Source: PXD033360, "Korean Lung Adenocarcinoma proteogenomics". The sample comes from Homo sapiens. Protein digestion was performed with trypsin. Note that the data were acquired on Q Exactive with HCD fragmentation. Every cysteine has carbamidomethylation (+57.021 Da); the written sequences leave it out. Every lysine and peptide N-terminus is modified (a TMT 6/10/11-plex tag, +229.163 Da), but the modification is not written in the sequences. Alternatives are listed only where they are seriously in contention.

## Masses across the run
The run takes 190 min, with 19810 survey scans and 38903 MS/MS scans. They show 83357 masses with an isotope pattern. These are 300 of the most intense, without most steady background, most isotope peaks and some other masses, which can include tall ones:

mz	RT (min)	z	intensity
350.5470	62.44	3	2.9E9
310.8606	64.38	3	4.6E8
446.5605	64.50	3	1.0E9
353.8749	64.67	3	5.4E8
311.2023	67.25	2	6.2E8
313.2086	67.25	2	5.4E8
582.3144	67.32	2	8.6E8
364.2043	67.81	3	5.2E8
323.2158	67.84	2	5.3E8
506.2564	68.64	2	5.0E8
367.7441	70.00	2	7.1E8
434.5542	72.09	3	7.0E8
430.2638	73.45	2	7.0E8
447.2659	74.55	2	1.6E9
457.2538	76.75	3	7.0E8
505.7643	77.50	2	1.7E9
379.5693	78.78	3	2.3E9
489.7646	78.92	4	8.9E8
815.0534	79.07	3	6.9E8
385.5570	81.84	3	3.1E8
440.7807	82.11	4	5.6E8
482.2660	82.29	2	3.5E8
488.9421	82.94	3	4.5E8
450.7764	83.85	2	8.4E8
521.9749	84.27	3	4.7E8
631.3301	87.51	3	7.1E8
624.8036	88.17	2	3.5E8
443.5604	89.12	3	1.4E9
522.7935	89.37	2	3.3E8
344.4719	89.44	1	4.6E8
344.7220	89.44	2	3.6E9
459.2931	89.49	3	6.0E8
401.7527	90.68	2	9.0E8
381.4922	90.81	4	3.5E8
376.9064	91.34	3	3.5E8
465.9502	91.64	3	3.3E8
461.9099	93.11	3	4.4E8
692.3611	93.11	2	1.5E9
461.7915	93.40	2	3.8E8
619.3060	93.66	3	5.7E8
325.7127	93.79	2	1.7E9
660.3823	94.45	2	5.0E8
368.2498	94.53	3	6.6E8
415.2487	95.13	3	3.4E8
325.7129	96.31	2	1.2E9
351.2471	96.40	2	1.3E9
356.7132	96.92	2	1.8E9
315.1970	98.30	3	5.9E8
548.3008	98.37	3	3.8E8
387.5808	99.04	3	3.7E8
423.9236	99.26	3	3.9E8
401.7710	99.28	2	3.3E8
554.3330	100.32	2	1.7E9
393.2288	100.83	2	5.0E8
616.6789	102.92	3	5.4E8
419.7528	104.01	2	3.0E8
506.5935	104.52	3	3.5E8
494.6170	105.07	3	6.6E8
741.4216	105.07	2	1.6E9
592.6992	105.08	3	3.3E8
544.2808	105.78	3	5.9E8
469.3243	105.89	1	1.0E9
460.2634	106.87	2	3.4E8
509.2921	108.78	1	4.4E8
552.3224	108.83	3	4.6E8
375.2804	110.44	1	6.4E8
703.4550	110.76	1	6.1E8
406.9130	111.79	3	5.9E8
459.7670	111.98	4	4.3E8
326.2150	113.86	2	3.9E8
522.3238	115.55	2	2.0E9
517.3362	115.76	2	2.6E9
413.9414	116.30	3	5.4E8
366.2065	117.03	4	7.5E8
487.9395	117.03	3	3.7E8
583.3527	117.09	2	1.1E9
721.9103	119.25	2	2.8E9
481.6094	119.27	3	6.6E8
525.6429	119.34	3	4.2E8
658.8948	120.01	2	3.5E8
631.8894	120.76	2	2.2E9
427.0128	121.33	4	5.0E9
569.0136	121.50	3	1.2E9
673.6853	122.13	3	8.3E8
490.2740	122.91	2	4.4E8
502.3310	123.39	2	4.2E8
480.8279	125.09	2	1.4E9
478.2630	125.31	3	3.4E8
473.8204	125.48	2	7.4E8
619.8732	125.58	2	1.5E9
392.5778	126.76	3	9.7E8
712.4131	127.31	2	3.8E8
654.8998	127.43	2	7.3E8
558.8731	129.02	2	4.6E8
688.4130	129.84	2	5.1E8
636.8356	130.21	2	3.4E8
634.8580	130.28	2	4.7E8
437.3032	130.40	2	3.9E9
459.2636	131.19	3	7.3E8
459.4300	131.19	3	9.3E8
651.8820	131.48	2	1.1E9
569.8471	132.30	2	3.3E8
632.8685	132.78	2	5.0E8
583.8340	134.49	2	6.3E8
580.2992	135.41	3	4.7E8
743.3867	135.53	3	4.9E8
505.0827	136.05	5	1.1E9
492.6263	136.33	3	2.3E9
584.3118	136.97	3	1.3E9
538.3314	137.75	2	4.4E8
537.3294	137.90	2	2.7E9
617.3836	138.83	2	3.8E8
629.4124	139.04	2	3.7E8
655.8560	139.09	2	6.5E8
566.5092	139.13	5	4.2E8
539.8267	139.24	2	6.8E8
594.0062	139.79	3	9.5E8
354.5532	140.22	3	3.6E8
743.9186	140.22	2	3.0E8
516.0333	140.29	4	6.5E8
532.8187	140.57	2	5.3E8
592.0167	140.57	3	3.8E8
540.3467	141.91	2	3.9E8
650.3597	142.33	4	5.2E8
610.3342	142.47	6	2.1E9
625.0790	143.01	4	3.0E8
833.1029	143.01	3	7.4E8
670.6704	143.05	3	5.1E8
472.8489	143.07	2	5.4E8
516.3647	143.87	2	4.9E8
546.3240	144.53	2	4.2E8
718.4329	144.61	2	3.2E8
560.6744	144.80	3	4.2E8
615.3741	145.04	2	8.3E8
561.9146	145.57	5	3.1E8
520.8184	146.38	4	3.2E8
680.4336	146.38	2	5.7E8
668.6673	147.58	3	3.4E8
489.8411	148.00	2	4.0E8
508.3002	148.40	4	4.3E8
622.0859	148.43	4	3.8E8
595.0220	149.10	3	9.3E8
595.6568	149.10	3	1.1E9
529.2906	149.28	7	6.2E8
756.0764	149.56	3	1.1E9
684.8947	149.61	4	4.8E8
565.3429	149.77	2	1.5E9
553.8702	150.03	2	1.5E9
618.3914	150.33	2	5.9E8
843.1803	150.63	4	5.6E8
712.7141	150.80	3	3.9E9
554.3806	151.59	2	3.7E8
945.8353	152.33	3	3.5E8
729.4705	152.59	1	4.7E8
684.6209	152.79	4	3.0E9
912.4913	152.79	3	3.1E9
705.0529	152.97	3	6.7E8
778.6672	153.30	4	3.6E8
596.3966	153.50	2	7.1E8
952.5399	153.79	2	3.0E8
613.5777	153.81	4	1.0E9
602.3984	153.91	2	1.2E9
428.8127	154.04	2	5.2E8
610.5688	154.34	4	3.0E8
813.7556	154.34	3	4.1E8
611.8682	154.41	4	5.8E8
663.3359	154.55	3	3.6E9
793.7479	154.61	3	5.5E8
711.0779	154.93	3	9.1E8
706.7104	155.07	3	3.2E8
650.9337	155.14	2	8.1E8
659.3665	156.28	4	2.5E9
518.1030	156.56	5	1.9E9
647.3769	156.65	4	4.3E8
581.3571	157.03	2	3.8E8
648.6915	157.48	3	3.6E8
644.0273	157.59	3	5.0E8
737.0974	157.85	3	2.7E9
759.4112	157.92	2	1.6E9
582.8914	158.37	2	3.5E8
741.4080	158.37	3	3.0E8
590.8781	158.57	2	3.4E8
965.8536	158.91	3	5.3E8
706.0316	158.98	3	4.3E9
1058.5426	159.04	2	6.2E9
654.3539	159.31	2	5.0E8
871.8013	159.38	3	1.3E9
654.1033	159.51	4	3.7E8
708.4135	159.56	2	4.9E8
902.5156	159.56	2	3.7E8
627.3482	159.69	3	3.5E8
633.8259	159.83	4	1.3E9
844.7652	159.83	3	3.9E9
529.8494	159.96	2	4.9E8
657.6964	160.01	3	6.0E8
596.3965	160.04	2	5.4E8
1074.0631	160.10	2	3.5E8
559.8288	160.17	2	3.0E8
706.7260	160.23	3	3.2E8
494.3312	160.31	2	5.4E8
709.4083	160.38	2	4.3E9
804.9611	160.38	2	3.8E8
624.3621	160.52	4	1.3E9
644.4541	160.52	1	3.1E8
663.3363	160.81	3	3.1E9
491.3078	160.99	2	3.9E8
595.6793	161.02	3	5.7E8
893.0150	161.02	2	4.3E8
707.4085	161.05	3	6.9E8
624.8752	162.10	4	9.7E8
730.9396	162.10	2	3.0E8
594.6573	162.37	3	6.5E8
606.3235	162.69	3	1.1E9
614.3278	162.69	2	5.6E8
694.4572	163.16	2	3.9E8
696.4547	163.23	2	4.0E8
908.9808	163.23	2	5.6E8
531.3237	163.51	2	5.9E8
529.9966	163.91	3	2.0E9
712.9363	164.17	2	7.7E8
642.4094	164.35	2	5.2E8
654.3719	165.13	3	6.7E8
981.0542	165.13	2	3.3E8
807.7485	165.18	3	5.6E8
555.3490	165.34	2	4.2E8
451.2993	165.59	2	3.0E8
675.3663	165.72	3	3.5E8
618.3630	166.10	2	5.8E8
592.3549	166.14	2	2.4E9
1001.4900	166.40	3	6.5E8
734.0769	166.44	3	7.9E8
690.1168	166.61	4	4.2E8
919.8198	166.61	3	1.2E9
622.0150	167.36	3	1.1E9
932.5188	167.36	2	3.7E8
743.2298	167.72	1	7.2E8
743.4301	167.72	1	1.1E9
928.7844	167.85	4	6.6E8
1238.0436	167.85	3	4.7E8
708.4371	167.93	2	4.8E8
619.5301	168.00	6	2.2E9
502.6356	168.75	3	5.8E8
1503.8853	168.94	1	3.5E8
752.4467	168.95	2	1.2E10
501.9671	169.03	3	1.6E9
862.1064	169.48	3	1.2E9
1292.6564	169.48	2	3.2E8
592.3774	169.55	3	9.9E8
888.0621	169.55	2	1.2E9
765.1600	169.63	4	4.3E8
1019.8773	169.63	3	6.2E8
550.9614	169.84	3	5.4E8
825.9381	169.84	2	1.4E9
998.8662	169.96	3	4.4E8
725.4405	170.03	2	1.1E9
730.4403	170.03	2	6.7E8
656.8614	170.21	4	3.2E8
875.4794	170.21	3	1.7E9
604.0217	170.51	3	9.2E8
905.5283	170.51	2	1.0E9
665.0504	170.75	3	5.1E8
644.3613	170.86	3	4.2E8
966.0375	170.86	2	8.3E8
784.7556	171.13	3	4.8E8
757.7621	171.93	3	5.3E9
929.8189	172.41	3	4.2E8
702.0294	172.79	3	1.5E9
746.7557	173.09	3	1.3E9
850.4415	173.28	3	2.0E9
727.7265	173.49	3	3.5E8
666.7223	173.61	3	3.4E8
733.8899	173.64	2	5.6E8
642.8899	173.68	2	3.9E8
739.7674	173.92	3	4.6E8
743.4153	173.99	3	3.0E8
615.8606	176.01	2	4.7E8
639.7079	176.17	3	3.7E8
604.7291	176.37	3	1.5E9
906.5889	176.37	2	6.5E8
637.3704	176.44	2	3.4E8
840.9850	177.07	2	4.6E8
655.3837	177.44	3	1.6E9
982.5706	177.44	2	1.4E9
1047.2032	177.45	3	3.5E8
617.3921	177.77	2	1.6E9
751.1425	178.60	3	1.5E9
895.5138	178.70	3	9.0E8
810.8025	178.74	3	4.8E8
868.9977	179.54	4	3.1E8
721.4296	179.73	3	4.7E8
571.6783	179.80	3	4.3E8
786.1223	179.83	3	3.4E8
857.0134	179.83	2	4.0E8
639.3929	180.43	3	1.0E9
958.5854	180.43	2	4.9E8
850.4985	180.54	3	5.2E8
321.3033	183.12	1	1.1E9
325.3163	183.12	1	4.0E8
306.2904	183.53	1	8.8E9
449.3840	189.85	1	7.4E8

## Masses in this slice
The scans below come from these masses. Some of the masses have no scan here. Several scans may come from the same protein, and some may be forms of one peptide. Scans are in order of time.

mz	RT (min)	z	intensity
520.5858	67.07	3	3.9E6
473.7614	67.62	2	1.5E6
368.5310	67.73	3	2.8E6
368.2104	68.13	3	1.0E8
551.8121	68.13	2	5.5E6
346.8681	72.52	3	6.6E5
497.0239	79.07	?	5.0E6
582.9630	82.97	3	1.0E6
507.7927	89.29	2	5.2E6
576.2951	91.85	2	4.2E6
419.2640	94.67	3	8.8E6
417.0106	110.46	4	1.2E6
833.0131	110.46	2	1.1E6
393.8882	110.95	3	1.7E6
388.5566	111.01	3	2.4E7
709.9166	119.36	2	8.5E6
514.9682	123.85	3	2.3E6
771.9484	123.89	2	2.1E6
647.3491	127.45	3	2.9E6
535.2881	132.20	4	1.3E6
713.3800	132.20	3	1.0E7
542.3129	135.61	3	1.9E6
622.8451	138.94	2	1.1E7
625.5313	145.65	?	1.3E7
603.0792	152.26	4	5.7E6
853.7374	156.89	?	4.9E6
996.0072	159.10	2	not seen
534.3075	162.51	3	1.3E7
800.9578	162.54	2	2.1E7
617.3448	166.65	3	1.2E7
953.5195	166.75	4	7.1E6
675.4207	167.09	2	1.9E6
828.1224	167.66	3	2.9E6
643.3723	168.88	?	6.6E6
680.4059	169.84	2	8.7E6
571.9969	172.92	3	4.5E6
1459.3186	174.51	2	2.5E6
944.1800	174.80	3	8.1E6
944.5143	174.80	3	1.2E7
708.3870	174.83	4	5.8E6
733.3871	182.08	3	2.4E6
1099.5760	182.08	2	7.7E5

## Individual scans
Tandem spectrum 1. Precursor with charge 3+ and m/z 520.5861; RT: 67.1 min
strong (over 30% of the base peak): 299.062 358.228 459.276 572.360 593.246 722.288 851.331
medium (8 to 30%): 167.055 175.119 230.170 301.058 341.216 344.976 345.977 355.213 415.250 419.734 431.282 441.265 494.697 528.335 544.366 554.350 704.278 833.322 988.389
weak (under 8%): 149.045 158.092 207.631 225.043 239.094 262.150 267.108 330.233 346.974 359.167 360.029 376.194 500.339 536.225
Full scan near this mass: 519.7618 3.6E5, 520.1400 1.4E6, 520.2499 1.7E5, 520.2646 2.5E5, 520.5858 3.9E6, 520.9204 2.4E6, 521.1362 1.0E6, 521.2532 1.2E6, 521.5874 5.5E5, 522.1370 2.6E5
Candidate: QTIHEEGCNSR (confident, 99%)
Protein: Gremlin-1 (GREM1, O60565)
Explained peaks: b2+ (459.276); b3+ (572.360); y7+ (851.331); y6+ (722.288); y5+ (593.246); b1+ (358.228); a3+ (544.366); b4++ (355.213); a2+ (431.282); b3-H2O+ (554.350); b2-H2O+ (441.265); y8+ (988.389); y1+ (175.119); y7-H2O+ (833.322); cleaved tag (230.170); y6-H2O+ (704.278); b5++ (419.734); y8++ (494.697); int(HE) (267.108); y2+ (262.150); y1-NH3+ (158.092); y3-NH3+ (359.167); a1+ (330.233); y3+ (376.194); y4+ (536.225)

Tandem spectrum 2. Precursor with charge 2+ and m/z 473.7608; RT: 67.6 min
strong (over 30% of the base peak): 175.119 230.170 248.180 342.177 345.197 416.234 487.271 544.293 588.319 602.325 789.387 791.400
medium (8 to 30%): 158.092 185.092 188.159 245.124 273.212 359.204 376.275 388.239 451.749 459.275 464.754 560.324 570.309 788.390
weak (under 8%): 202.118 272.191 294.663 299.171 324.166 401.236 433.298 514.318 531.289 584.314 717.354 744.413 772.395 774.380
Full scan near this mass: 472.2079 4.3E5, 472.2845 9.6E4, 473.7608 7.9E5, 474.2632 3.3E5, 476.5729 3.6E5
Candidate: DAATPSR (confident, 98%)
Protein: Pre-mRNA-splicing factor ATP-dependent RNA helicase PRP16 (DHX38, Q92620)
Explained peaks: y6+ (602.325); b3+ (487.271); y1+ (175.119); b4+ (588.319); cleaved tag (230.170); y3-NH3+ (342.177); b1+ (345.197); b2+ (416.234); prec-H2O++ (464.754); b4-H2O+ (570.309); y1-NH3+ (158.092); y3+ (359.204); a4+ (560.324); y2-NH3+ (245.124); a3+ (459.275); int(PS) (185.092); a2+ (388.239); y5+ (531.289); y6-H2O+ (584.314)

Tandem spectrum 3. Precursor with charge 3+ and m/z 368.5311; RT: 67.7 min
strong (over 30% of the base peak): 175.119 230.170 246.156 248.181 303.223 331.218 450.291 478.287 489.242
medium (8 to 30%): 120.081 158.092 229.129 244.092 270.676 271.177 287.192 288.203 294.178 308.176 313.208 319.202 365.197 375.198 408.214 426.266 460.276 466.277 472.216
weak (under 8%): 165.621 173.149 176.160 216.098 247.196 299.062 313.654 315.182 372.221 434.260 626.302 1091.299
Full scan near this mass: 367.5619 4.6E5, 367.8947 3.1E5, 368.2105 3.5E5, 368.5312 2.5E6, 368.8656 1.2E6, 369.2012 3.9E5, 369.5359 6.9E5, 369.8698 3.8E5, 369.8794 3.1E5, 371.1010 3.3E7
Candidate: TFHNEAR (confident, 99%)
Protein: Polypeptide N-acetylgalactosaminyltransferase 2 (GALNT2, Q10471) (or a close relative)
Explained peaks: b1+ (331.218); b2+ (478.287); y1+ (175.119); y2+ (246.156); a2+ (450.291); y4+ (489.242); cleaved tag (230.170); a1+ (303.223); y1-NH3+ (158.092); y4-NH3+ (472.216); Imm-F (120.081); y3+ (375.198); y2-NH3+ (229.129); b2-H2O+ (460.276); b3++ (308.176); int(NE) (244.092); b4++ (365.197); y5++ (313.654); int(NE-CO) (216.098); y5+ (626.302)

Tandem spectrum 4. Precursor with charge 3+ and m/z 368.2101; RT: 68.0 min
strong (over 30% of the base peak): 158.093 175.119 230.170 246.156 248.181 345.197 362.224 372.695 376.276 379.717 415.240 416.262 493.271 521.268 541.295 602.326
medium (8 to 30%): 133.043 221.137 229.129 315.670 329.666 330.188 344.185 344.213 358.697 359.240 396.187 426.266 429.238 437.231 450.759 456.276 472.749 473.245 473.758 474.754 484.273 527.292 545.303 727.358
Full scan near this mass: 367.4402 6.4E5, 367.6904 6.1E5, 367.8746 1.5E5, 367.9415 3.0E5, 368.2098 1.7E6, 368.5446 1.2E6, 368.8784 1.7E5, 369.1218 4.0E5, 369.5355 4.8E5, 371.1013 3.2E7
Candidate: DRGEGLAR (confident, 99%)
Protein: Hematopoietic progenitor cell antigen CD34 (CD34, P28906)
Explained peaks: y1+ (175.119); y4+ (416.262); cleaved tag (230.170); y2+ (246.156); b5++ (372.695); y6+ (602.326); b1+ (345.197); y7++ (379.717); b3-NH3+ (541.295); y1-NH3+ (158.093); b2-NH3+ (484.273); b6++ (429.238); y2-NH3+ (229.129); y3+ (359.240); b4++ (344.185); y5+ (545.303); b5-NH3+ (727.358); y5-H2O+ (527.292)

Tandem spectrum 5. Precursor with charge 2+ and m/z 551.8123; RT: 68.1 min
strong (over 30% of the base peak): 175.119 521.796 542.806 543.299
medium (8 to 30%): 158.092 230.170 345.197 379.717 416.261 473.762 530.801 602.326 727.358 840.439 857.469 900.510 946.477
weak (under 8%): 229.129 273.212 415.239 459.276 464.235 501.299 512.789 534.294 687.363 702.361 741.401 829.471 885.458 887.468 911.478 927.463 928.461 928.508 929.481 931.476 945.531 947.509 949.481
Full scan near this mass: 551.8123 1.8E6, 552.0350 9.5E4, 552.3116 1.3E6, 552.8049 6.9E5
The same neutral mass as scan 4, in a different charge state and at about the same time. Recurring here: scan 4's b1+, y1+, y4+, y6+ and y7++.
Candidate: DRGEGLAR (confident, 99%)
Protein: Hematopoietic progenitor cell antigen CD34 (CD34, P28906)
Explained peaks: prec-NH3++ (543.299); y1+ (175.119); prec-H2O++ (542.806); y7++ (379.717); y4+ (416.261); a7+ (900.510); b5-NH3+ (727.358); y6+ (602.326); b1+ (345.197); y1-NH3+ (158.092); cleaved tag (230.170); b6+ (857.469); b6-NH3+ (840.439); a6+ (829.471); b7+ (928.508); y7-NH3+ (741.401); b7-NH3+ (911.478); b4+ (687.363); b2+ (501.299); y2-NH3+ (229.129)

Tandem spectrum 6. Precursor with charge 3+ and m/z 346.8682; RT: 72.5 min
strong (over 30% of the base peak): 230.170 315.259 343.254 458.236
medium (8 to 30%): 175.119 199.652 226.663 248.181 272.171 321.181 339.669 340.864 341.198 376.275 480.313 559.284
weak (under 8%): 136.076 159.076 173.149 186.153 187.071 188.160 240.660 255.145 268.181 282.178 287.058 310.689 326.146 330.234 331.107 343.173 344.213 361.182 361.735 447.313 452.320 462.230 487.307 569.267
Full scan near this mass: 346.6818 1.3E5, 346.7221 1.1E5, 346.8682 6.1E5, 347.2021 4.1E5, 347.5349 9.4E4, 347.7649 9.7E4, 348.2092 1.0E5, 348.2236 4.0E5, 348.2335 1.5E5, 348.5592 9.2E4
Candidate: IHTGERP (tentative, 60%); or LHTGERP (doubtful, 35%)
Mass alone cannot separate the I and L versions.
Protein: Zinc finger protein 610 (ZNF610, Q8N9Z0) (or a close relative)
Explained peaks for the first candidate: cleaved tag (230.170); b1+ (343.254); a1+ (315.259); y4+ (458.236); prec-H2O+++ M+1 (341.198); y5+ (559.284); prec-H2O+++ (340.864); y6-H2O++ (339.669); b2+ (480.313); y2+ (272.171); y2-NH3+ (255.145); int(GE) (187.071); b2++ (240.660); int(GER) (343.173); int(TG) (159.076); b4-H2O++ (310.689); b3-H2O++ (282.178); a2+ (452.320)

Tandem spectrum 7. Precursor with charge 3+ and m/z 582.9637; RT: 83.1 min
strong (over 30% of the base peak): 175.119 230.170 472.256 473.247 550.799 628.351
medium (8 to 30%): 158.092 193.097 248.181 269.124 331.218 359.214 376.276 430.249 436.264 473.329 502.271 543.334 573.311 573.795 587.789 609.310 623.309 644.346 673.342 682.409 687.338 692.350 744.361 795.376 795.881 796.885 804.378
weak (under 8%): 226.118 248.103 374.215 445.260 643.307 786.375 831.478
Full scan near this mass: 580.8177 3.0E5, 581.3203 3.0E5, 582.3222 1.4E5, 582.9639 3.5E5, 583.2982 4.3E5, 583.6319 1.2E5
Candidate: EALREDCAAQAQR (confident, 99%)
Protein: Leucine zipper putative tumor suppressor 2 (LZTS2, Q9BRK4)
Explained peaks: y1+ (175.119); b6++ (472.256); cleaved tag (230.170); b9++ (623.309); y7+ (804.378); y5+ (573.311); b10++ (687.338); y6+ (644.346); b2+ (430.249); b8++ (587.789); b4-NH3+ (682.409); b3+ (543.334); a1+ (331.218); b1+ (359.214); y4+ (502.271); y1-NH3+ (158.092); y3+ (374.215)

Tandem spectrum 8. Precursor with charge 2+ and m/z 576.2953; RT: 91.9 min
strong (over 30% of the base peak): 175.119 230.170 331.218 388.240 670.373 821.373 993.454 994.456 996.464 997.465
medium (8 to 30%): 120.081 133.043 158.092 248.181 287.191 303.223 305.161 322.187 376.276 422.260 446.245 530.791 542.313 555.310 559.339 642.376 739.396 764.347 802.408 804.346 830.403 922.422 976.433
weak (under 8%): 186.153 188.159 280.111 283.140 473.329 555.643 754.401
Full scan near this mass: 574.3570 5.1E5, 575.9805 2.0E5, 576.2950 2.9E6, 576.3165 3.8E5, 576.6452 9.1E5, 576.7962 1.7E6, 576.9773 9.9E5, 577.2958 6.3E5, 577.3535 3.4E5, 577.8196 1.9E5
Candidate: TGPGQCFR (confident, 99%)
Protein: Pre-mRNA-splicing factor ATP-dependent RNA helicase PRP16 (DHX38, Q92620)
Explained peaks: cleaved tag (230.170); y7+ (821.373); b5+ (670.373); y1+ (175.119); b2+ (388.240); b1+ (331.218); Imm-F (120.081); b4+ (542.313); a1+ (303.223); y6+ (764.347); y1-NH3+ (158.092); a6+ (802.408); y7-NH3+ (804.346); a5+ (642.376); b6+ (830.403); y2-NH3+ (305.161); y2+ (322.187); Imm-C(cam) (133.043); int(PGQ) (283.140)

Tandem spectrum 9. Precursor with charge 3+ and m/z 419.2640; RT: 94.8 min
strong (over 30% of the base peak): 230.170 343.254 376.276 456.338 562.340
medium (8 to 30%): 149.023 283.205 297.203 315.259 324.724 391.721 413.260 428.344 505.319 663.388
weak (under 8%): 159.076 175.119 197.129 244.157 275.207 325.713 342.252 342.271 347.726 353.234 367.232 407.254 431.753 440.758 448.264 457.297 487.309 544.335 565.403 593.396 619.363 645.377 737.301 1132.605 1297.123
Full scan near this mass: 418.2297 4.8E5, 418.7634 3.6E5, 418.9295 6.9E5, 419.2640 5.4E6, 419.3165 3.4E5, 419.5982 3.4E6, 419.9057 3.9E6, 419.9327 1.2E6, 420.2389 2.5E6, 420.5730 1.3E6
Candidate: LIHTGEK (tentative, 40%); or IIHTGEK (tentative, 40%); or ILHTGEK (doubtful, 5%); or LLHTGEK (doubtful, 5%)
Mass alone cannot separate the I and L versions.
Protein: Zinc finger protein 610 (ZNF610, Q8N9Z0) (or a close relative)
Explained peaks for the first candidate: b2+ (456.338); b1+ (343.254); cleaved tag (230.170); y3+ (562.340); y1+ (376.276); prec-H2O+++ (413.260); y4+ (663.388); a1+ (315.259); a2+ (428.344); y2+ (505.319); b3++ (297.203); y5-H2O++ (391.721); b3+ (593.396); int(TG) (159.076); b6++ (440.758); y4-H2O+ (645.377); b4++ (347.726); y6-H2O++ (448.264); a3+ (565.403); y2-H2O++ (244.157); y2-H2O+ (487.309); b5-H2O++ (367.232); b6-H2O++ (431.753)

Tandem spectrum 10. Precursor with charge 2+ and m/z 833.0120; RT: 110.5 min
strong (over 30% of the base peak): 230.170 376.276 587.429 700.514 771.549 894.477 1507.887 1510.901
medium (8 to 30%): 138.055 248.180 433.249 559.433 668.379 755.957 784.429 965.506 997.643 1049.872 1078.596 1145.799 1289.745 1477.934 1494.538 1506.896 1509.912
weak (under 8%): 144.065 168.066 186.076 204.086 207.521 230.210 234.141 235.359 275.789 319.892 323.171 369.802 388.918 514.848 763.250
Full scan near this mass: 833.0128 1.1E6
Candidate: KLAPEYEK (confident, 98%)
Protein: Protein disulfide-isomerase A4 (PDIA4, P13667)
Explained peaks: cleaved tag (230.170); y5+ (894.477); y1+ (376.276); b1+ (587.429); b2+ (700.514); b3+ (771.549); b5+ (997.643); b7+ (1289.745); y7+ (1078.596); y3+ (668.379); a1+ (559.433); y6+ (965.506)

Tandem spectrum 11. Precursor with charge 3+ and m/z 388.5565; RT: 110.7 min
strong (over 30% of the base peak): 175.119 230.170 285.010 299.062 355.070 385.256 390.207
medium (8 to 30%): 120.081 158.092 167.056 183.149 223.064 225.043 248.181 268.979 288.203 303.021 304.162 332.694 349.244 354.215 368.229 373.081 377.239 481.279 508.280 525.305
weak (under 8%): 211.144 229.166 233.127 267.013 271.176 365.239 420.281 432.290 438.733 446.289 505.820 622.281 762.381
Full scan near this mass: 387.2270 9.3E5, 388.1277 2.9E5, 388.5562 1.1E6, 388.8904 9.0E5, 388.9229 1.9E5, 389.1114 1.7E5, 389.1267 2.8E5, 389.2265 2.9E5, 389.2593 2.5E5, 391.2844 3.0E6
Candidate: FMRDPIR (confident, 99%)
Protein: Eukaryotic initiation factor 4A-I (EIF4A1, P60842) (or a close relative)
Explained peaks: y3+ (385.256); y1+ (175.119); cleaved tag (230.170); b4++ (390.207); b1+ (377.239); Imm-F (120.081); b3++ (332.694); b2+ (508.280); y1-NH3+ (158.092); y2+ (288.203); y3-NH3+ (368.229); a1+ (349.244); b4-NH3+ (762.381); y2-NH3+ (271.176); b5++ (438.733)

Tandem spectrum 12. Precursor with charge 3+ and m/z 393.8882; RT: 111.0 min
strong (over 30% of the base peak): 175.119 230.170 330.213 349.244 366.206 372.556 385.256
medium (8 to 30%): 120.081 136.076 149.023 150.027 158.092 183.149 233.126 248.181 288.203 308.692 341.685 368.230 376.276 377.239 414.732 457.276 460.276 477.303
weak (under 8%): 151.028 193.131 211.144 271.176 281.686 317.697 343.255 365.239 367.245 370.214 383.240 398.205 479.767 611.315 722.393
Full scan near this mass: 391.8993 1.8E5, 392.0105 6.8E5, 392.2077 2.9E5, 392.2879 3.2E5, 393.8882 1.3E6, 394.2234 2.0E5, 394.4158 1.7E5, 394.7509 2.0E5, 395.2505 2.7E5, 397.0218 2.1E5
Relative to scan 11, this peptide measures about 16.00 Da heavier. The peaks in common include scan 11's b1+, y1+, y2+ and y3+. Shifted by that mass, divided by the ion's charge: scan 11's b4++ to 398.205.
Candidate: FM(ox)RDPIR (confident, 99%)
Protein: Eukaryotic initiation factor 4A-I (EIF4A1, P60842) (or a close relative)
Explained peaks: y3+ (385.256); prec-CH4SO+++ (372.556); y1+ (175.119); a1+ (349.244); cleaved tag (230.170); b1+ (377.239); Imm-F (120.081); b2-CH4SO+ (460.276); y1-NH3+ (158.092); y3-NH3+ (368.230); y2+ (288.203); y3++ (193.131); y2-NH3+ (271.176); y3-H2O+ (367.245); b4++ (398.205)

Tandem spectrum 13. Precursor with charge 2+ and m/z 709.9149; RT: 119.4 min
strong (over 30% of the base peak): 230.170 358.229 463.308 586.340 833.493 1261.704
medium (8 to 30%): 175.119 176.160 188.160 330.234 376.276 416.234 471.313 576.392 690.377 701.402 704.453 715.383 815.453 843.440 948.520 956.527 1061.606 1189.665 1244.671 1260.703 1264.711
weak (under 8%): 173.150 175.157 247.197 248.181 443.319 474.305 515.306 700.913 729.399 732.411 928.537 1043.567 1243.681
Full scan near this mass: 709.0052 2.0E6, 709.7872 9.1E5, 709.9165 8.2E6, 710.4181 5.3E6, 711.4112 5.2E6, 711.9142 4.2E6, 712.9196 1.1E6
Candidate: QLDEQLSK (confident, 99%)
Protein: Golgin subfamily A member 3 (GOLGA3, Q08378)
Explained peaks: cleaved tag (230.170); b1+ (358.229); b3+ (586.340); y2+ (463.308); y5+ (833.493); a1+ (330.234); y1+ (376.276); b5+ (843.440); b4+ (715.383); b2+ (471.313); y7+ (1061.606); y3+ (576.392); y6+ (948.520); b6+ (956.527); prec-NH3++ (701.402); y4+ (704.453); prec-H2O++ (700.913); a2+ (443.319)

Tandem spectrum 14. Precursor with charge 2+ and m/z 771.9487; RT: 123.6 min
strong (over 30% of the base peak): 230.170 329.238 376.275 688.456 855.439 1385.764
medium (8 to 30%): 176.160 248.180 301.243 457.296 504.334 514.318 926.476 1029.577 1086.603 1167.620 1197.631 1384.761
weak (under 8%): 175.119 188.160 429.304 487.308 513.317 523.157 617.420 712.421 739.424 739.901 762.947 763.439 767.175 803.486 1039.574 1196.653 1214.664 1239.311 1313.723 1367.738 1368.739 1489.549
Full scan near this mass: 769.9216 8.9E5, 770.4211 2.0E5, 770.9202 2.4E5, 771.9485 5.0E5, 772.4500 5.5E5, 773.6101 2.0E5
Candidate: VQGPEDALQK (confident, 99%)
Protein: Epidermal growth factor receptor kinase substrate 8-like protein 3 (EPS8L3, Q8TE67)
Explained peaks: cleaved tag (230.170); y4+ (688.456); y1+ (376.275); b1+ (329.238); b6+ (855.439); y8+ (1086.603); b2+ (457.296); a1+ (301.243); y2+ (504.334); y9-NH3+ (1197.631); b3+ (514.318); b7+ (926.476); b9+ (1167.620); y7+ (1029.577); y5+ (803.486); y2-NH3+ (487.308); prec-NH3++ (763.439); y3+ (617.420); prec-H2O++ (762.947); y9+ (1214.664); a2+ (429.304); y9-H2O+ (1196.653)

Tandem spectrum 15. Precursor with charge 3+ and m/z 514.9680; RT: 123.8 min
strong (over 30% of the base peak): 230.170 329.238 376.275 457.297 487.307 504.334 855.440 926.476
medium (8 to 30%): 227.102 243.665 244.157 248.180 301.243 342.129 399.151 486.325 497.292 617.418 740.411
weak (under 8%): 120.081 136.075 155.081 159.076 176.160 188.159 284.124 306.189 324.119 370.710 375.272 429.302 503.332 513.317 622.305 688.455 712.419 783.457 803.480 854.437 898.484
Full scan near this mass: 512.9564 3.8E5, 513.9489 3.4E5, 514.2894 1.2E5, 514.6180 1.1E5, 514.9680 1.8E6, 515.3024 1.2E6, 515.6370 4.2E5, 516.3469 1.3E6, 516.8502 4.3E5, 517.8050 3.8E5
Same neutral mass as scan 14, at another charge and at about the same time. Shared peaks include scan 14's b2+, b6+, b7+, y1+, y2+, y3+, y4+ and y5+.
Candidate: VQGPEDALQK (confident, 99%)
Protein: Epidermal growth factor receptor kinase substrate 8-like protein 3 (EPS8L3, Q8TE67)
Explained peaks: y2+ (504.334); b6+ (855.440); y1+ (376.275); b2+ (457.297); cleaved tag (230.170); y2-NH3+ (487.307); b1+ (329.238); b7+ (926.476); y3+ (617.418); b3-NH3+ (497.292); a3+ (486.325); int(PED) (342.129); b5+ (740.411); a1+ (301.243); y2-NH3++ (244.157); int(GPED) (399.151); int(PE) (227.102); a5+ (712.419); int(GP) (155.081); int(PED-H2O) (324.119); a2+ (429.302); a7+ (898.484); y5+ (803.480); int(GPE) (284.124); y4+ (688.455)

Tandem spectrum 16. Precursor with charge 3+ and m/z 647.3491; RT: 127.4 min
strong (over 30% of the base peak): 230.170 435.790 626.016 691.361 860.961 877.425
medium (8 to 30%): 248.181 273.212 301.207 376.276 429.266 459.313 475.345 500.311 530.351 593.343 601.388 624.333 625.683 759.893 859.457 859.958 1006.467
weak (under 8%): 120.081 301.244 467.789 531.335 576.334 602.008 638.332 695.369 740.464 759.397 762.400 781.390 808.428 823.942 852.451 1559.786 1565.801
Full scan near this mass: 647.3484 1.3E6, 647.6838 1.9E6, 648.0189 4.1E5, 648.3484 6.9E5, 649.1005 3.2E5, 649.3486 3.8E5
Candidate: AQFDADELRAAM(ox)K (confident, 99%)
Protein: Annexin A1 (ANXA1, P04083)
Explained peaks: prec-CH4SO+++ (626.016); cleaved tag (230.170); b6+ (877.425); b4+ (691.361); y6-CH4SO++ (435.790); y1+ (376.276); y4-CH4SO+ (601.388); b7+ (1006.467); b2+ (429.266); b1+ (301.207); y2-CH4SO+ (459.313); a1+ (273.212); y3-CH4SO+ (530.351); Imm-F (120.081); b5+ (762.400); b3+ (576.334); b9++ (638.332); y6++ (467.789)

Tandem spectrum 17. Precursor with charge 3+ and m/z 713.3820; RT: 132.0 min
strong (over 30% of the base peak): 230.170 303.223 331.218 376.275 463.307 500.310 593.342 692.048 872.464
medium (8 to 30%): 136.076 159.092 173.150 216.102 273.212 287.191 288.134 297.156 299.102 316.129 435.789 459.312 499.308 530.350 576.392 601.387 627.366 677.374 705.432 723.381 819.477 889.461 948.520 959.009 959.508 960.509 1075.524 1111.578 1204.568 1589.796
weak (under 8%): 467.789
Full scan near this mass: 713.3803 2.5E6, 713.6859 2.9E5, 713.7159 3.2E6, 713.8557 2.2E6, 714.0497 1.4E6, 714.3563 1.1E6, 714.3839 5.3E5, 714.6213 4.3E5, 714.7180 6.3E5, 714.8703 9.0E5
Against scan 16, the neutral mass is about 198.10 Da heavier. The peaks in common include that scan's y1+ and y6++. Moved by the same mass: scan 16's b1+ to 499.308 (b3+ here), b2+ to 627.366 (b4+ here), b4+ to 889.461 (b6+ here), b6+ to 1075.524 (b8+ here), b7+ to 1204.568 (b9+ here).
Candidate: TPAQFDADELRAAM(ox)K (confident, 99%)
Protein: Annexin A1 (ANXA1, P04083)
Explained peaks: cleaved tag (230.170); prec-CH4SO+++ (692.048); b1+ (331.218); y1+ (376.275); a1+ (303.223); y6-CH4SO++ (435.789); b6+ (889.461); y4-CH4SO+ (601.387); b8+ (1075.524); b4+ (627.366); y2-CH4SO+ (459.312); b3+ (499.308); y3-CH4SO+ (530.350); b9+ (1204.568); int(PAQ) (297.156); y6++ (467.789)

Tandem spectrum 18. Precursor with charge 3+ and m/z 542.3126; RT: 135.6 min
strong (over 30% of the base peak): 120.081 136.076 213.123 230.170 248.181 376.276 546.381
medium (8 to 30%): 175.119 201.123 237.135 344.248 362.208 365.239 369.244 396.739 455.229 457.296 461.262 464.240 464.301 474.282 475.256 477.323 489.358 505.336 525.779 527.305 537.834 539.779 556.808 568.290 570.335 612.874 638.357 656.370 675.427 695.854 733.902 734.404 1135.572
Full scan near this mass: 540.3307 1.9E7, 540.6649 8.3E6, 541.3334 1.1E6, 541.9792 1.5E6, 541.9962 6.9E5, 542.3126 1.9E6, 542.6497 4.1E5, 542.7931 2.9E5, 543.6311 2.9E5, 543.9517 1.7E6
Candidate: RWTFEEGIK picked at isotope +1 (confident, 98%)
Protein: Pre-mRNA-processing factor 39 (PRPF39, Q86UA1)
Explained peaks: cleaved tag (230.170); y1+ (376.276); Imm-F (120.081); y3+ (546.381); b3-NH3+ (656.370); b5++ (475.256); y4+ (675.427); b7+ (1135.572); b7++ (568.290); b6++ (539.779); y2+ (489.358)

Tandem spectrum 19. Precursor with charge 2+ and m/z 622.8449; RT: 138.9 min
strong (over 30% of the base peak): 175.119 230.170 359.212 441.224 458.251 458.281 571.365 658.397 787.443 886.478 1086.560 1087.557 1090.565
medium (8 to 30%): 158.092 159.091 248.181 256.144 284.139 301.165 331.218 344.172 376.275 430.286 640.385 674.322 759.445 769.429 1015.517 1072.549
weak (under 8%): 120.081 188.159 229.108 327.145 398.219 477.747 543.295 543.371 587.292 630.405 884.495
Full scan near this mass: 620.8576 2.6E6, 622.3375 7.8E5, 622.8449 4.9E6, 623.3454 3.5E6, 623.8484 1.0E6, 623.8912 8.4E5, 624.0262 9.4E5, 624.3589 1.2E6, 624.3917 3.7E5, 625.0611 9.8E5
Candidate: EVLSEPWR (confident, 99%)
Protein: Carnitine O-palmitoyltransferase 1, liver isoform (CPT1A, P50416) (or a close relative)
Explained peaks: y3+ (458.251); b5+ (787.443); y1+ (175.119); y3-NH3+ (441.224); cleaved tag (230.170); b1+ (359.212); b4+ (658.397); b2+ (458.281); b3+ (571.365); y7+ (886.478); int(PW) (284.139); a5+ (759.445); y2-NH3+ (344.172); a1+ (331.218); b4-H2O+ (640.385); int(PW-CO) (256.144); b5-H2O+ (769.429); a2+ (430.286); y5+ (674.322); y1-NH3+ (158.092); Imm-W (159.091); b6+ (884.495); a3+ (543.371); a4+ (630.405); y4+ (587.292)

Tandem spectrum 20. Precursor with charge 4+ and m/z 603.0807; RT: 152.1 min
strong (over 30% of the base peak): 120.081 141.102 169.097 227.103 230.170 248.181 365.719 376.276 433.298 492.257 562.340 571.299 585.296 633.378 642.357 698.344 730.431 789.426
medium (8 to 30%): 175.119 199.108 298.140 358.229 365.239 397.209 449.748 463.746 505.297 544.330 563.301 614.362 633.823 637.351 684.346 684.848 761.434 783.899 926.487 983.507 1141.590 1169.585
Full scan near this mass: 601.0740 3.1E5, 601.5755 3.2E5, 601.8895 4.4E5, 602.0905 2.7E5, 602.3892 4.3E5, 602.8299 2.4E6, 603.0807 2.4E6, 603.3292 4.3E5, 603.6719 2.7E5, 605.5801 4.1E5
Candidate: QFHFHGWPEIGIPAEGK picked at isotope +1 (confident, 99%)
Protein: Receptor-type tyrosine-protein phosphatase epsilon (PTPRE, P23469)
Explained peaks: y3+ (562.340); y2+ (433.298); b6++ (492.257); y4+ (633.378); cleaved tag (230.170); y5+ (730.431); b3+ (642.357); b4+ (789.426); int(PA) (169.097); int(PA-CO) (141.102); b7++ (585.296); b9++ (698.344); y5++ (365.719); y1+ (376.276); Imm-F (120.081); int(PE) (227.103); b5++ (463.746); int(PEIG) (397.209); b6+ (983.507); b2+ (505.297); b1+ (358.229); b5+ (926.487); a7+ (1141.590); a3+ (614.362); b7+ (1169.585); y3-H2O+ (544.330); b8++ (633.823); int(PE-CO) (199.108); int(PAE) (298.140); a4+ (761.434)

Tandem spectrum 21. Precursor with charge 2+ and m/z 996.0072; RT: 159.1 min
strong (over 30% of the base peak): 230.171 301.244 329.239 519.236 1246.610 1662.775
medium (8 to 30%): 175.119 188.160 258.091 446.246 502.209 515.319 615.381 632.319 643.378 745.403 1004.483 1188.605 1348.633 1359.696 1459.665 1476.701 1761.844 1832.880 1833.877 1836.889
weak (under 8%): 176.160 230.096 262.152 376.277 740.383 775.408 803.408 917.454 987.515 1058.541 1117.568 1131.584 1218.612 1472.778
Candidate: VWQCGGSLEIIPCSR (confident, 99%)
Protein: Polypeptide N-acetylgalactosaminyltransferase 2 (GALNT2, Q10471)
Explained peaks: cleaved tag (230.171); y4+ (519.236); b1+ (329.239); a1+ (301.244); y14+ (1662.775); b9+ (1246.610); y4-NH3+ (502.209); b2+ (515.319); y12+ (1348.633); b3+ (643.378); y11+ (1188.605); y6+ (745.403); y13+ (1476.701); int(PC) (258.091); b7+ (1004.483); b10+ (1359.696); y5+ (632.319); y1+ (175.119); y13-NH3+ (1459.665); a3+ (615.381); b11+ (1472.778); b6+ (917.454); y10+ (1131.584); int(PC-CO) (230.096); y2+ (262.152); b8+ (1117.568); b4+ (803.408); a4+ (775.408); a9+ (1218.612)

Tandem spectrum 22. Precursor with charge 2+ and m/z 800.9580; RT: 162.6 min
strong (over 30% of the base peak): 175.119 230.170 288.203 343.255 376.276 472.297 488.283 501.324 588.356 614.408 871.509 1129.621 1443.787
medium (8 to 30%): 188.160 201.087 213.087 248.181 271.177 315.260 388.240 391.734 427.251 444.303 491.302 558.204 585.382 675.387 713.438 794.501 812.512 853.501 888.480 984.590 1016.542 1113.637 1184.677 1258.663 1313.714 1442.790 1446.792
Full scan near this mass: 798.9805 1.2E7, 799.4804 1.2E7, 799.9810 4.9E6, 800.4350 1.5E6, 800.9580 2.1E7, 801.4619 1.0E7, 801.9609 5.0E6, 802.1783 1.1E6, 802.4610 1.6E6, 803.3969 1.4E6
Candidate: LELQSALEAEIR (confident, 99%)
Protein: Serine/threonine-protein kinase MRCK beta (CDC42BPB, Q9Y5S2) (or a close relative)
Explained peaks: cleaved tag (230.170); y2+ (288.203); b2+ (472.297); y1+ (175.119); b6+ (871.509); y10+ (1129.621); y4+ (488.283); b1+ (343.255); b3+ (585.382); b8+ (1113.637); y11+ (1258.663); a1+ (315.260); b4+ (713.438); b7+ (984.590); y8+ (888.480); y9+ (1016.542); b10+ (1313.714); b9+ (1184.677); a2+ (444.303); y2-NH3+ (271.177); b6-H2O+ (853.501); int(EA) (201.087)

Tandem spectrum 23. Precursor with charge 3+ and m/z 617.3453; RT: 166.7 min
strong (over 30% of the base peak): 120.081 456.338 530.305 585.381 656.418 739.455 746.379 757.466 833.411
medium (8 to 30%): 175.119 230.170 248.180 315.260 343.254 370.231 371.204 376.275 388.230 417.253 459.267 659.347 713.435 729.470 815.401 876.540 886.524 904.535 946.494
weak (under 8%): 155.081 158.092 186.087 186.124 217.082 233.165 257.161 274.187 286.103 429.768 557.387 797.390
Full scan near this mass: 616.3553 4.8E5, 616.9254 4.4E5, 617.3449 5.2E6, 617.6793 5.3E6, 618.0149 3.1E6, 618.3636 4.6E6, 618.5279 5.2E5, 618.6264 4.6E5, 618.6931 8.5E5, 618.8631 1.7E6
Candidate: LLEATFLSSEAANVR (confident, 99%)
Protein: Tumor necrosis factor alpha-induced protein 2 (TNFAIP2, Q03169)
Explained peaks: Imm-F (120.081); b5-H2O+ (739.455); b5+ (757.466); b3+ (585.381); y8+ (833.411); b4+ (656.418); y5+ (530.305); y7+ (746.379); b2+ (456.338); b1+ (343.254); b6+ (904.535); y1+ (175.119); cleaved tag (230.170); y4+ (459.267); y6+ (659.347); b6-H2O+ (886.524); y9+ (946.494); a6+ (876.540); a1+ (315.260); a5+ (729.470); y3-NH3+ (371.204); y3+ (388.230); y8-H2O+ (815.401); a3+ (557.387); y2+ (274.187); int(SE) (217.082); y2-NH3+ (257.161); int(AN) (186.087); y1-NH3+ (158.092)

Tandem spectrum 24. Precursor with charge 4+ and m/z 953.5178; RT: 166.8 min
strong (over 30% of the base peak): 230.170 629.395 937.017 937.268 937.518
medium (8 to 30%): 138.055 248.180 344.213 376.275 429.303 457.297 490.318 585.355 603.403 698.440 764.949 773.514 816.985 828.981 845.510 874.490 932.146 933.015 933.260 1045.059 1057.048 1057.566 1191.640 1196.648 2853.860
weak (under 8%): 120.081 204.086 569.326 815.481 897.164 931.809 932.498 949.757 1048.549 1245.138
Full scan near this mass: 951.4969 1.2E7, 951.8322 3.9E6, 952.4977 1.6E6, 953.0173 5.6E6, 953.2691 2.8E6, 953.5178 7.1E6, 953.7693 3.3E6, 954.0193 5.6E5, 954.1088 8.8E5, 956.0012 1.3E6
Candidate: not identified

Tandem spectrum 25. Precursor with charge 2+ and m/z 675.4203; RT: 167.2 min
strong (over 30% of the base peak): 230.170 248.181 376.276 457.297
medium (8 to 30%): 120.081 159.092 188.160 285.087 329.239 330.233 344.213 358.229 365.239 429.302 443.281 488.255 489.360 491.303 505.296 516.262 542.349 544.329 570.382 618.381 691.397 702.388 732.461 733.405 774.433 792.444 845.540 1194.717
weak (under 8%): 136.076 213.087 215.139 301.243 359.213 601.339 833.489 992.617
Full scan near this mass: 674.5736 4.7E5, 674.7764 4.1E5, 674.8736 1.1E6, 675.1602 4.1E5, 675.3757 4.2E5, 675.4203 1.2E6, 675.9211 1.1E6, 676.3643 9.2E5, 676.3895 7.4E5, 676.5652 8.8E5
Candidate: QFLGWLK (leaning, 70%); or anything else (doubtful, 30%)
Protein: Cytokine receptor-like factor 1 (CRLF1, O75462), if the peptide is right
Explained peaks: cleaved tag (230.170); y1+ (376.276); b1+ (358.229); Imm-W (159.092); b2+ (505.296); Imm-F (120.081); y4+ (732.461); y2+ (489.360); a1+ (330.233); b3+ (618.381); y5+ (845.540); y6+ (992.617)
Likely also present: NISFTVWDVGGQDK (3+, m/z 675.37): b2+ (457.297); y2+ (491.303); b3+ (544.329); b4+ (691.397); y5+ (733.405); b5+ (792.444)

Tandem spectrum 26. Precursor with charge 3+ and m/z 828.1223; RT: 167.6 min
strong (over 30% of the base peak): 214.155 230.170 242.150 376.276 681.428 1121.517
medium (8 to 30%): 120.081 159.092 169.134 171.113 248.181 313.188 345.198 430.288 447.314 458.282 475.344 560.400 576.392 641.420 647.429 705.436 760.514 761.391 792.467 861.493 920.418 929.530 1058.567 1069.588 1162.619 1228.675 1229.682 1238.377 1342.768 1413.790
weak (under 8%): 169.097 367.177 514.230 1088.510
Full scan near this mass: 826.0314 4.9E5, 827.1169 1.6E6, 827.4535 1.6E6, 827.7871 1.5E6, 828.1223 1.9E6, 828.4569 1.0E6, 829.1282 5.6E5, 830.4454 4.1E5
Candidate: DITSDTSGDFRNALLSLAK (confident, 99%)
Protein: Annexin A1 (ANXA1, P04083)
Explained peaks: y10++ (681.428); y1+ (376.276); cleaved tag (230.170); b9+ (1121.517); b1+ (345.198); b5+ (761.391); y4+ (647.429); y14++ (861.493); y5+ (760.514); Imm-F (120.081); y2+ (447.314); b2+ (458.282); y18++ (1069.588); a2+ (430.288); y3+ (560.400)

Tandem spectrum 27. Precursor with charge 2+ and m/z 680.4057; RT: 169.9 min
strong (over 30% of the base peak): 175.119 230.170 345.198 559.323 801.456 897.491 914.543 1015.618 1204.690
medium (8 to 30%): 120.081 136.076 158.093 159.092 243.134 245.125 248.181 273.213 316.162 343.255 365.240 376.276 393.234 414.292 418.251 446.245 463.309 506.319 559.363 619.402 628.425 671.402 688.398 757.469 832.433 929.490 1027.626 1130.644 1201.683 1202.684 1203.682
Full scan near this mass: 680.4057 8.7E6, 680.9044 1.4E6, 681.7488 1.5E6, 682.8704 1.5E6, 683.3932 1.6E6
Candidate: DTLIEILASR (confident, 99%)
Protein: Annexin A1 (ANXA1, P04083)
Explained peaks: b5+ (801.456); cleaved tag (230.170); y9+ (1015.618); b6+ (914.543); y1+ (175.119); b1+ (345.198); prec-H2O++ (671.402); y6+ (688.398); y2-NH3+ (245.125); b7+ (1027.626); b2+ (446.245); y1-NH3+ (158.093); y5+ (559.363); y3-NH3+ (316.162); int(IE) (243.134); a2+ (418.251)

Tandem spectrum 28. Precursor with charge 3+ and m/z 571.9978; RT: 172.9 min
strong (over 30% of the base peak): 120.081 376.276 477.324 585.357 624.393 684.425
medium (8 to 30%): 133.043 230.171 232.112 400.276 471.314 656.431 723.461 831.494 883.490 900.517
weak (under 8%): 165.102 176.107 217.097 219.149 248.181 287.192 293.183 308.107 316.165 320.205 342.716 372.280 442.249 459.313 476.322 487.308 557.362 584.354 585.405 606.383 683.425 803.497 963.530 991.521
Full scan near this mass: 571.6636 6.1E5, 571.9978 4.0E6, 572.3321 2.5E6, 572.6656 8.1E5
Candidate: GLANVFCVFTK (confident, 99%)
Protein: Tumor necrosis factor alpha-induced protein 2 (TNFAIP2, Q03169)
Explained peaks: b4+ (585.357); b5+ (684.425); y3+ (624.393); Imm-F (120.081); y2+ (477.324); y1+ (376.276); b3+ (471.314); cleaved tag (230.171); b6+ (831.494); a5+ (656.431); b2+ (400.276); y4+ (723.461); y5+ (883.490); Imm-C(cam) (133.043); b7+ (991.521); a4+ (557.362); a7+ (963.530); y3-H2O+ (606.383); a6+ (803.497); a2+ (372.280); b1+ (287.192); int(FC) (308.107); y5++ (442.249); y2-H2O+ (459.313)

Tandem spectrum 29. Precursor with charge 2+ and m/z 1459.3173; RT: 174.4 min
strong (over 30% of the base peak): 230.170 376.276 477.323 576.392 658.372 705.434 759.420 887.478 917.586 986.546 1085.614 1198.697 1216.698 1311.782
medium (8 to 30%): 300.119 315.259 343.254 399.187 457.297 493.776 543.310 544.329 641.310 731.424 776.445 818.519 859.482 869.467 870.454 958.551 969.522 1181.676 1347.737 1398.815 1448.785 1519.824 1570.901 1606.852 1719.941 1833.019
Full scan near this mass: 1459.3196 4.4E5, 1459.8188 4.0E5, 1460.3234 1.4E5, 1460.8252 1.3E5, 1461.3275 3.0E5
Candidate: LNSNTQVVLLSATMPSDVLEVTK (confident, 99%)
Protein: Eukaryotic initiation factor 4A-I (EIF4A1, P60842)
Explained peaks: b6+ (887.478); b7+ (986.546); b8+ (1085.614); b9+ (1198.697); y9+ (1216.698); cleaved tag (230.170); y2+ (477.323); y3+ (576.392); y1+ (376.276); b4+ (658.372); b10+ (1311.782); y6+ (917.586); b5+ (759.420); y4+ (705.434); y13+ (1606.852); b2+ (457.297); y5+ (818.519); a7+ (958.551); a6+ (859.482); b1+ (343.254); y10+ (1347.737); y11+ (1448.785); int(PSD) (300.119); y14+ (1719.941); a1+ (315.259); y15+ (1833.019); y12+ (1519.824); b13+ (1570.901); b3+ (544.329); b11+ (1398.815); int(PSDV) (399.187); a5+ (731.424); int(PSDVLE) (641.310); b6-NH3+ (870.454); b6-H2O+ (869.467); b9-NH3+ (1181.676); b7-NH3+ (969.522)

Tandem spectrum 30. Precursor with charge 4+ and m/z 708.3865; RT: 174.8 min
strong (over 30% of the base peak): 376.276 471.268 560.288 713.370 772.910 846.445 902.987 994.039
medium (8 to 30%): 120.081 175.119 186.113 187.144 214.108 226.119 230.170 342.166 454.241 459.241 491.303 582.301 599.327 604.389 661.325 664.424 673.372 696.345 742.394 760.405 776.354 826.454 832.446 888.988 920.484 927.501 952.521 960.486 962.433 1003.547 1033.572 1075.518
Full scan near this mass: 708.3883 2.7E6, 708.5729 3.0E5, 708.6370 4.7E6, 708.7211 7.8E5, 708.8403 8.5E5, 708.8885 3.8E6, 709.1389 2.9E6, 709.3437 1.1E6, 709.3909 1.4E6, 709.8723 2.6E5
Candidate: NDTLSEAISIRDFLVTLNQPQAR (confident, 99%)
Protein: Receptor-type tyrosine-protein phosphatase epsilon (PTPRE, P23469)
Explained peaks: y4+ (471.268); y6+ (713.370); b12++ (772.910); b14++ (902.987); b13++ (846.445); b3+ (560.288); b16-H2O++ (994.039); b2+ (459.241); y1+ (175.119); b15++ (952.521); y8+ (927.501); b7+ (960.486); b4+ (673.372); cleaved tag (230.170); int(QP) (226.119); y5+ (599.327); y4-NH3+ (454.241); y7+ (826.454); y6-NH3+ (696.345); b5-H2O+ (742.394); b5+ (760.405); Imm-F (120.081); y5-NH3+ (582.301)

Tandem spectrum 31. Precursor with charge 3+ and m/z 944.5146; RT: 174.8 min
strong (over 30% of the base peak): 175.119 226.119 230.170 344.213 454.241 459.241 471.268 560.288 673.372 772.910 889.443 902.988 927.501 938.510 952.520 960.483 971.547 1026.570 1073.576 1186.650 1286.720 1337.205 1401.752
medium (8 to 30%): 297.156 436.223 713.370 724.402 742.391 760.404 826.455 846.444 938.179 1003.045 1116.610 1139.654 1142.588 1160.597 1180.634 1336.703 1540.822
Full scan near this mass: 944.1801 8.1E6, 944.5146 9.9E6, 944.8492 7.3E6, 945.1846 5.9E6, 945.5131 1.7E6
Candidate: NDTLSEAISIRDFLVTLNQPQAR picked at isotope +1 (confident, 99%)
Protein: Receptor-type tyrosine-protein phosphatase epsilon (PTPRE, P23469)
Explained peaks: b2+ (459.241); b7+ (960.483); cleaved tag (230.170); y21++ (1186.650); y1+ (175.119); y4-NH3+ (454.241); y8+ (927.501); y11+ (1286.720); prec-NH3+++ (938.510); y4+ (471.268); y9+ (1026.570); b6+ (889.443); b12++ (772.910); y12+ (1401.752); int(QP) (226.119); b4+ (673.372); b1+ (344.213); b3+ (560.288); b8+ (1073.576); b15++ (952.520); b14++ (902.988); y17++ (971.547); b18++ (1116.610); b16++ (1003.045); y10+ (1139.654); y6+ (713.370); b5+ (760.404); y7+ (826.455); prec-H2O+++ (938.179); b5-H2O+ (742.391); b19++ (1180.634); b9-H2O+ (1142.588); int(PQA) (297.156); y13-NH3+ (1540.822); b13++ (846.444); b9+ (1160.597)

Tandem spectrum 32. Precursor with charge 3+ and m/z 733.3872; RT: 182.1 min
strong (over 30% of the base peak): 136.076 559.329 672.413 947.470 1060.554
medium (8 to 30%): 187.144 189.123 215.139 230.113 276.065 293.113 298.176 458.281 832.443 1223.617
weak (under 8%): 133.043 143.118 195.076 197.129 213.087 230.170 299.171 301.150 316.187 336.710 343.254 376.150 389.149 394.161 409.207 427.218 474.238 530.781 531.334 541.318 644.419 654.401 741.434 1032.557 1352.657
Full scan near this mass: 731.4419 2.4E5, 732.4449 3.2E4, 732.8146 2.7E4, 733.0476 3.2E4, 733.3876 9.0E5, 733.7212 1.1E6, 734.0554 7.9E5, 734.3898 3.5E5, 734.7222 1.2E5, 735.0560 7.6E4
Candidate: LDTLCDLYETLTITQAV (confident, 99%)
Protein: Eukaryotic initiation factor 4A-I (EIF4A1, P60842) (or a close relative)
Explained peaks: b6+ (947.470); b3+ (559.329); Imm-Y (136.076); b4+ (672.413); b7+ (1060.554); b2+ (458.281); int(CD) (276.065); int(TQ) (230.113); int(TL-CO) (187.144); int(TL) (215.139); int(TLT-H2O) (298.176); int(YE) (293.113); b5+ (832.443); b8+ (1223.617); y2+ (189.123); Imm-C(cam) (133.043); int(YET-H2O) (376.150); cleaved tag (230.170); a4+ (644.419); int(TQA) (301.150); b3-H2O+ (541.318); b1+ (343.254); int(TL-H2O) (197.129); y3-H2O+ (299.171); int(TLT) (316.187); b9+ (1352.657); int(YET) (394.161); a7+ (1032.557); b4-H2O+ (654.401); int(LCD) (389.149); a3+ (531.334)

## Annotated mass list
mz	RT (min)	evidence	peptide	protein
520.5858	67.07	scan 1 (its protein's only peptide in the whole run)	QTIHEEGCNSR	GREM1 (rests on one peptide)
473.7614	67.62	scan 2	DAATPSR	DHX38
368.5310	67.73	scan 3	TFHNEAR	GALNT2 (or a close relative)
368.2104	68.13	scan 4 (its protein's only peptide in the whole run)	DRGEGLAR	CD34 (rests on one peptide)
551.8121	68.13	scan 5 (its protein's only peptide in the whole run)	DRGEGLAR	CD34 (rests on one peptide)
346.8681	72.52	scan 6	IHTGERP (I or L uncertain)	ZNF610 (or a close relative)
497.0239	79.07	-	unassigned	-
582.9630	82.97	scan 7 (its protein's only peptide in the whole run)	EALREDCAAQAQR	LZTS2 (rests on one peptide)
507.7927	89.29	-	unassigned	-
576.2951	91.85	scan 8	TGPGQCFR	DHX38
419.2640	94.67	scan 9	LIHTGEK (I or L uncertain)	ZNF610 (or a close relative)
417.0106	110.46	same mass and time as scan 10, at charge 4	KLAPEYEK	PDIA4
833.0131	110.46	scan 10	KLAPEYEK	PDIA4
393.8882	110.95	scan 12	FM(ox)RDPIR	EIF4A1 (or a close relative)
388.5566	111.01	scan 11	FMRDPIR	EIF4A1 (or a close relative)
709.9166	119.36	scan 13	QLDEQLSK	GOLGA3
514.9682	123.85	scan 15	VQGPEDALQK	EPS8L3
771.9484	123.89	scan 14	VQGPEDALQK	EPS8L3
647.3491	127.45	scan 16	AQFDADELRAAM(ox)K	ANXA1
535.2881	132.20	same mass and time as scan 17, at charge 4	TPAQFDADELRAAM(ox)K	ANXA1
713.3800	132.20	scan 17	TPAQFDADELRAAM(ox)K	ANXA1
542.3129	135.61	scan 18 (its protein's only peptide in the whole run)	RWTFEEGIK picked at isotope +1	PRPF39 (rests on one peptide)
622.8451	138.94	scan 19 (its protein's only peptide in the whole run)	EVLSEPWR	CPT1A (or a close relative) (rests on one peptide)
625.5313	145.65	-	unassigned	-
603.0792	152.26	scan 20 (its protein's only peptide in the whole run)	QFHFHGWPEIGIPAEGK picked at isotope +1	PTPRE (rests on one peptide)
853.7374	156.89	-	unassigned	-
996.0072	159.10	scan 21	VWQCGGSLEIIPCSR	GALNT2
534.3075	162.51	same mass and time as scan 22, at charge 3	LELQSALEAEIR	CDC42BPB (or a close relative)
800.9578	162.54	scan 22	LELQSALEAEIR	CDC42BPB (or a close relative)
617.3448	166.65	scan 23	LLEATFLSSEAANVR	TNFAIP2
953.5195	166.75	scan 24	unassigned	-
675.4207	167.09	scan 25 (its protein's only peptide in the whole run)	QFLGWLK (uncertain)	CRLF1, if the peptide is right (rests on one peptide)
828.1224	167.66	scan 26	DITSDTSGDFRNALLSLAK	ANXA1
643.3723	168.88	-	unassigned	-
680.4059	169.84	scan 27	DTLIEILASR	ANXA1
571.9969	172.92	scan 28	GLANVFCVFTK	TNFAIP2
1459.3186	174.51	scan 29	LNSNTQVVLLSATMPSDVLEVTK	EIF4A1
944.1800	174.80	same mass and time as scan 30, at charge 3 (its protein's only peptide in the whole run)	NDTLSEAISIRDFLVTLNQPQAR	PTPRE (rests on one peptide)
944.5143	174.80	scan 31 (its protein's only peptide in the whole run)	NDTLSEAISIRDFLVTLNQPQAR picked at isotope +1	PTPRE (rests on one peptide)
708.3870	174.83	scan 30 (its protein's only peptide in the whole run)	NDTLSEAISIRDFLVTLNQPQAR	PTPRE (rests on one peptide)
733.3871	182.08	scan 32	LDTLCDLYETLTITQAV	EIF4A1 (or a close relative)
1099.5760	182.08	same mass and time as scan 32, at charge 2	LDTLCDLYETLTITQAV	EIF4A1 (or a close relative)

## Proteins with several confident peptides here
- Scans 2 and 8: 2 peptides of Pre-mRNA-splicing factor ATP-dependent RNA helicase PRP16 (DHX38, Q92620). These scans cover residues 206-212 and 860-867 of its 1227 residues.
- Scans 3 and 21: 2 peptides of Polypeptide N-acetylgalactosaminyltransferase 2 (GALNT2, Q10471). These scans cover residues 143-149 and 342-356 of its 571 residues. 1 of the peptides could also come from a close relative.
- Scans 6 and 9: 2 peptides of Zinc finger protein 610 (ZNF610, Q8N9Z0). These scans cover residues 392-398 and 421-427 of its 462 residues. Each could also come from a close relative.
- Scans 11, 12, 29 and 32: 3 peptides of Eukaryotic initiation factor 4A-I (EIF4A1, P60842). These scans cover residues 203-225, 227-233 and 260-276 of its 406 residues. 2 of the peptides could also come from a close relative.
- Scans 16, 17, 26 and 27: 4 peptides of Annexin A1 (ANXA1, P04083). These scans cover residues 114-128, 135-144 and 167-185 of its 346 residues.
- Scans 20, 30 and 31: 2 peptides of Receptor-type tyrosine-protein phosphatase epsilon (PTPRE, P23469). These scans cover residues 557-579 and 589-605 of its 700 residues.
- Scans 23 and 28: 2 peptides of Tumor necrosis factor alpha-induced protein 2 (TNFAIP2, Q03169). These scans cover residues 39-49 and 315-329 of its 654 residues.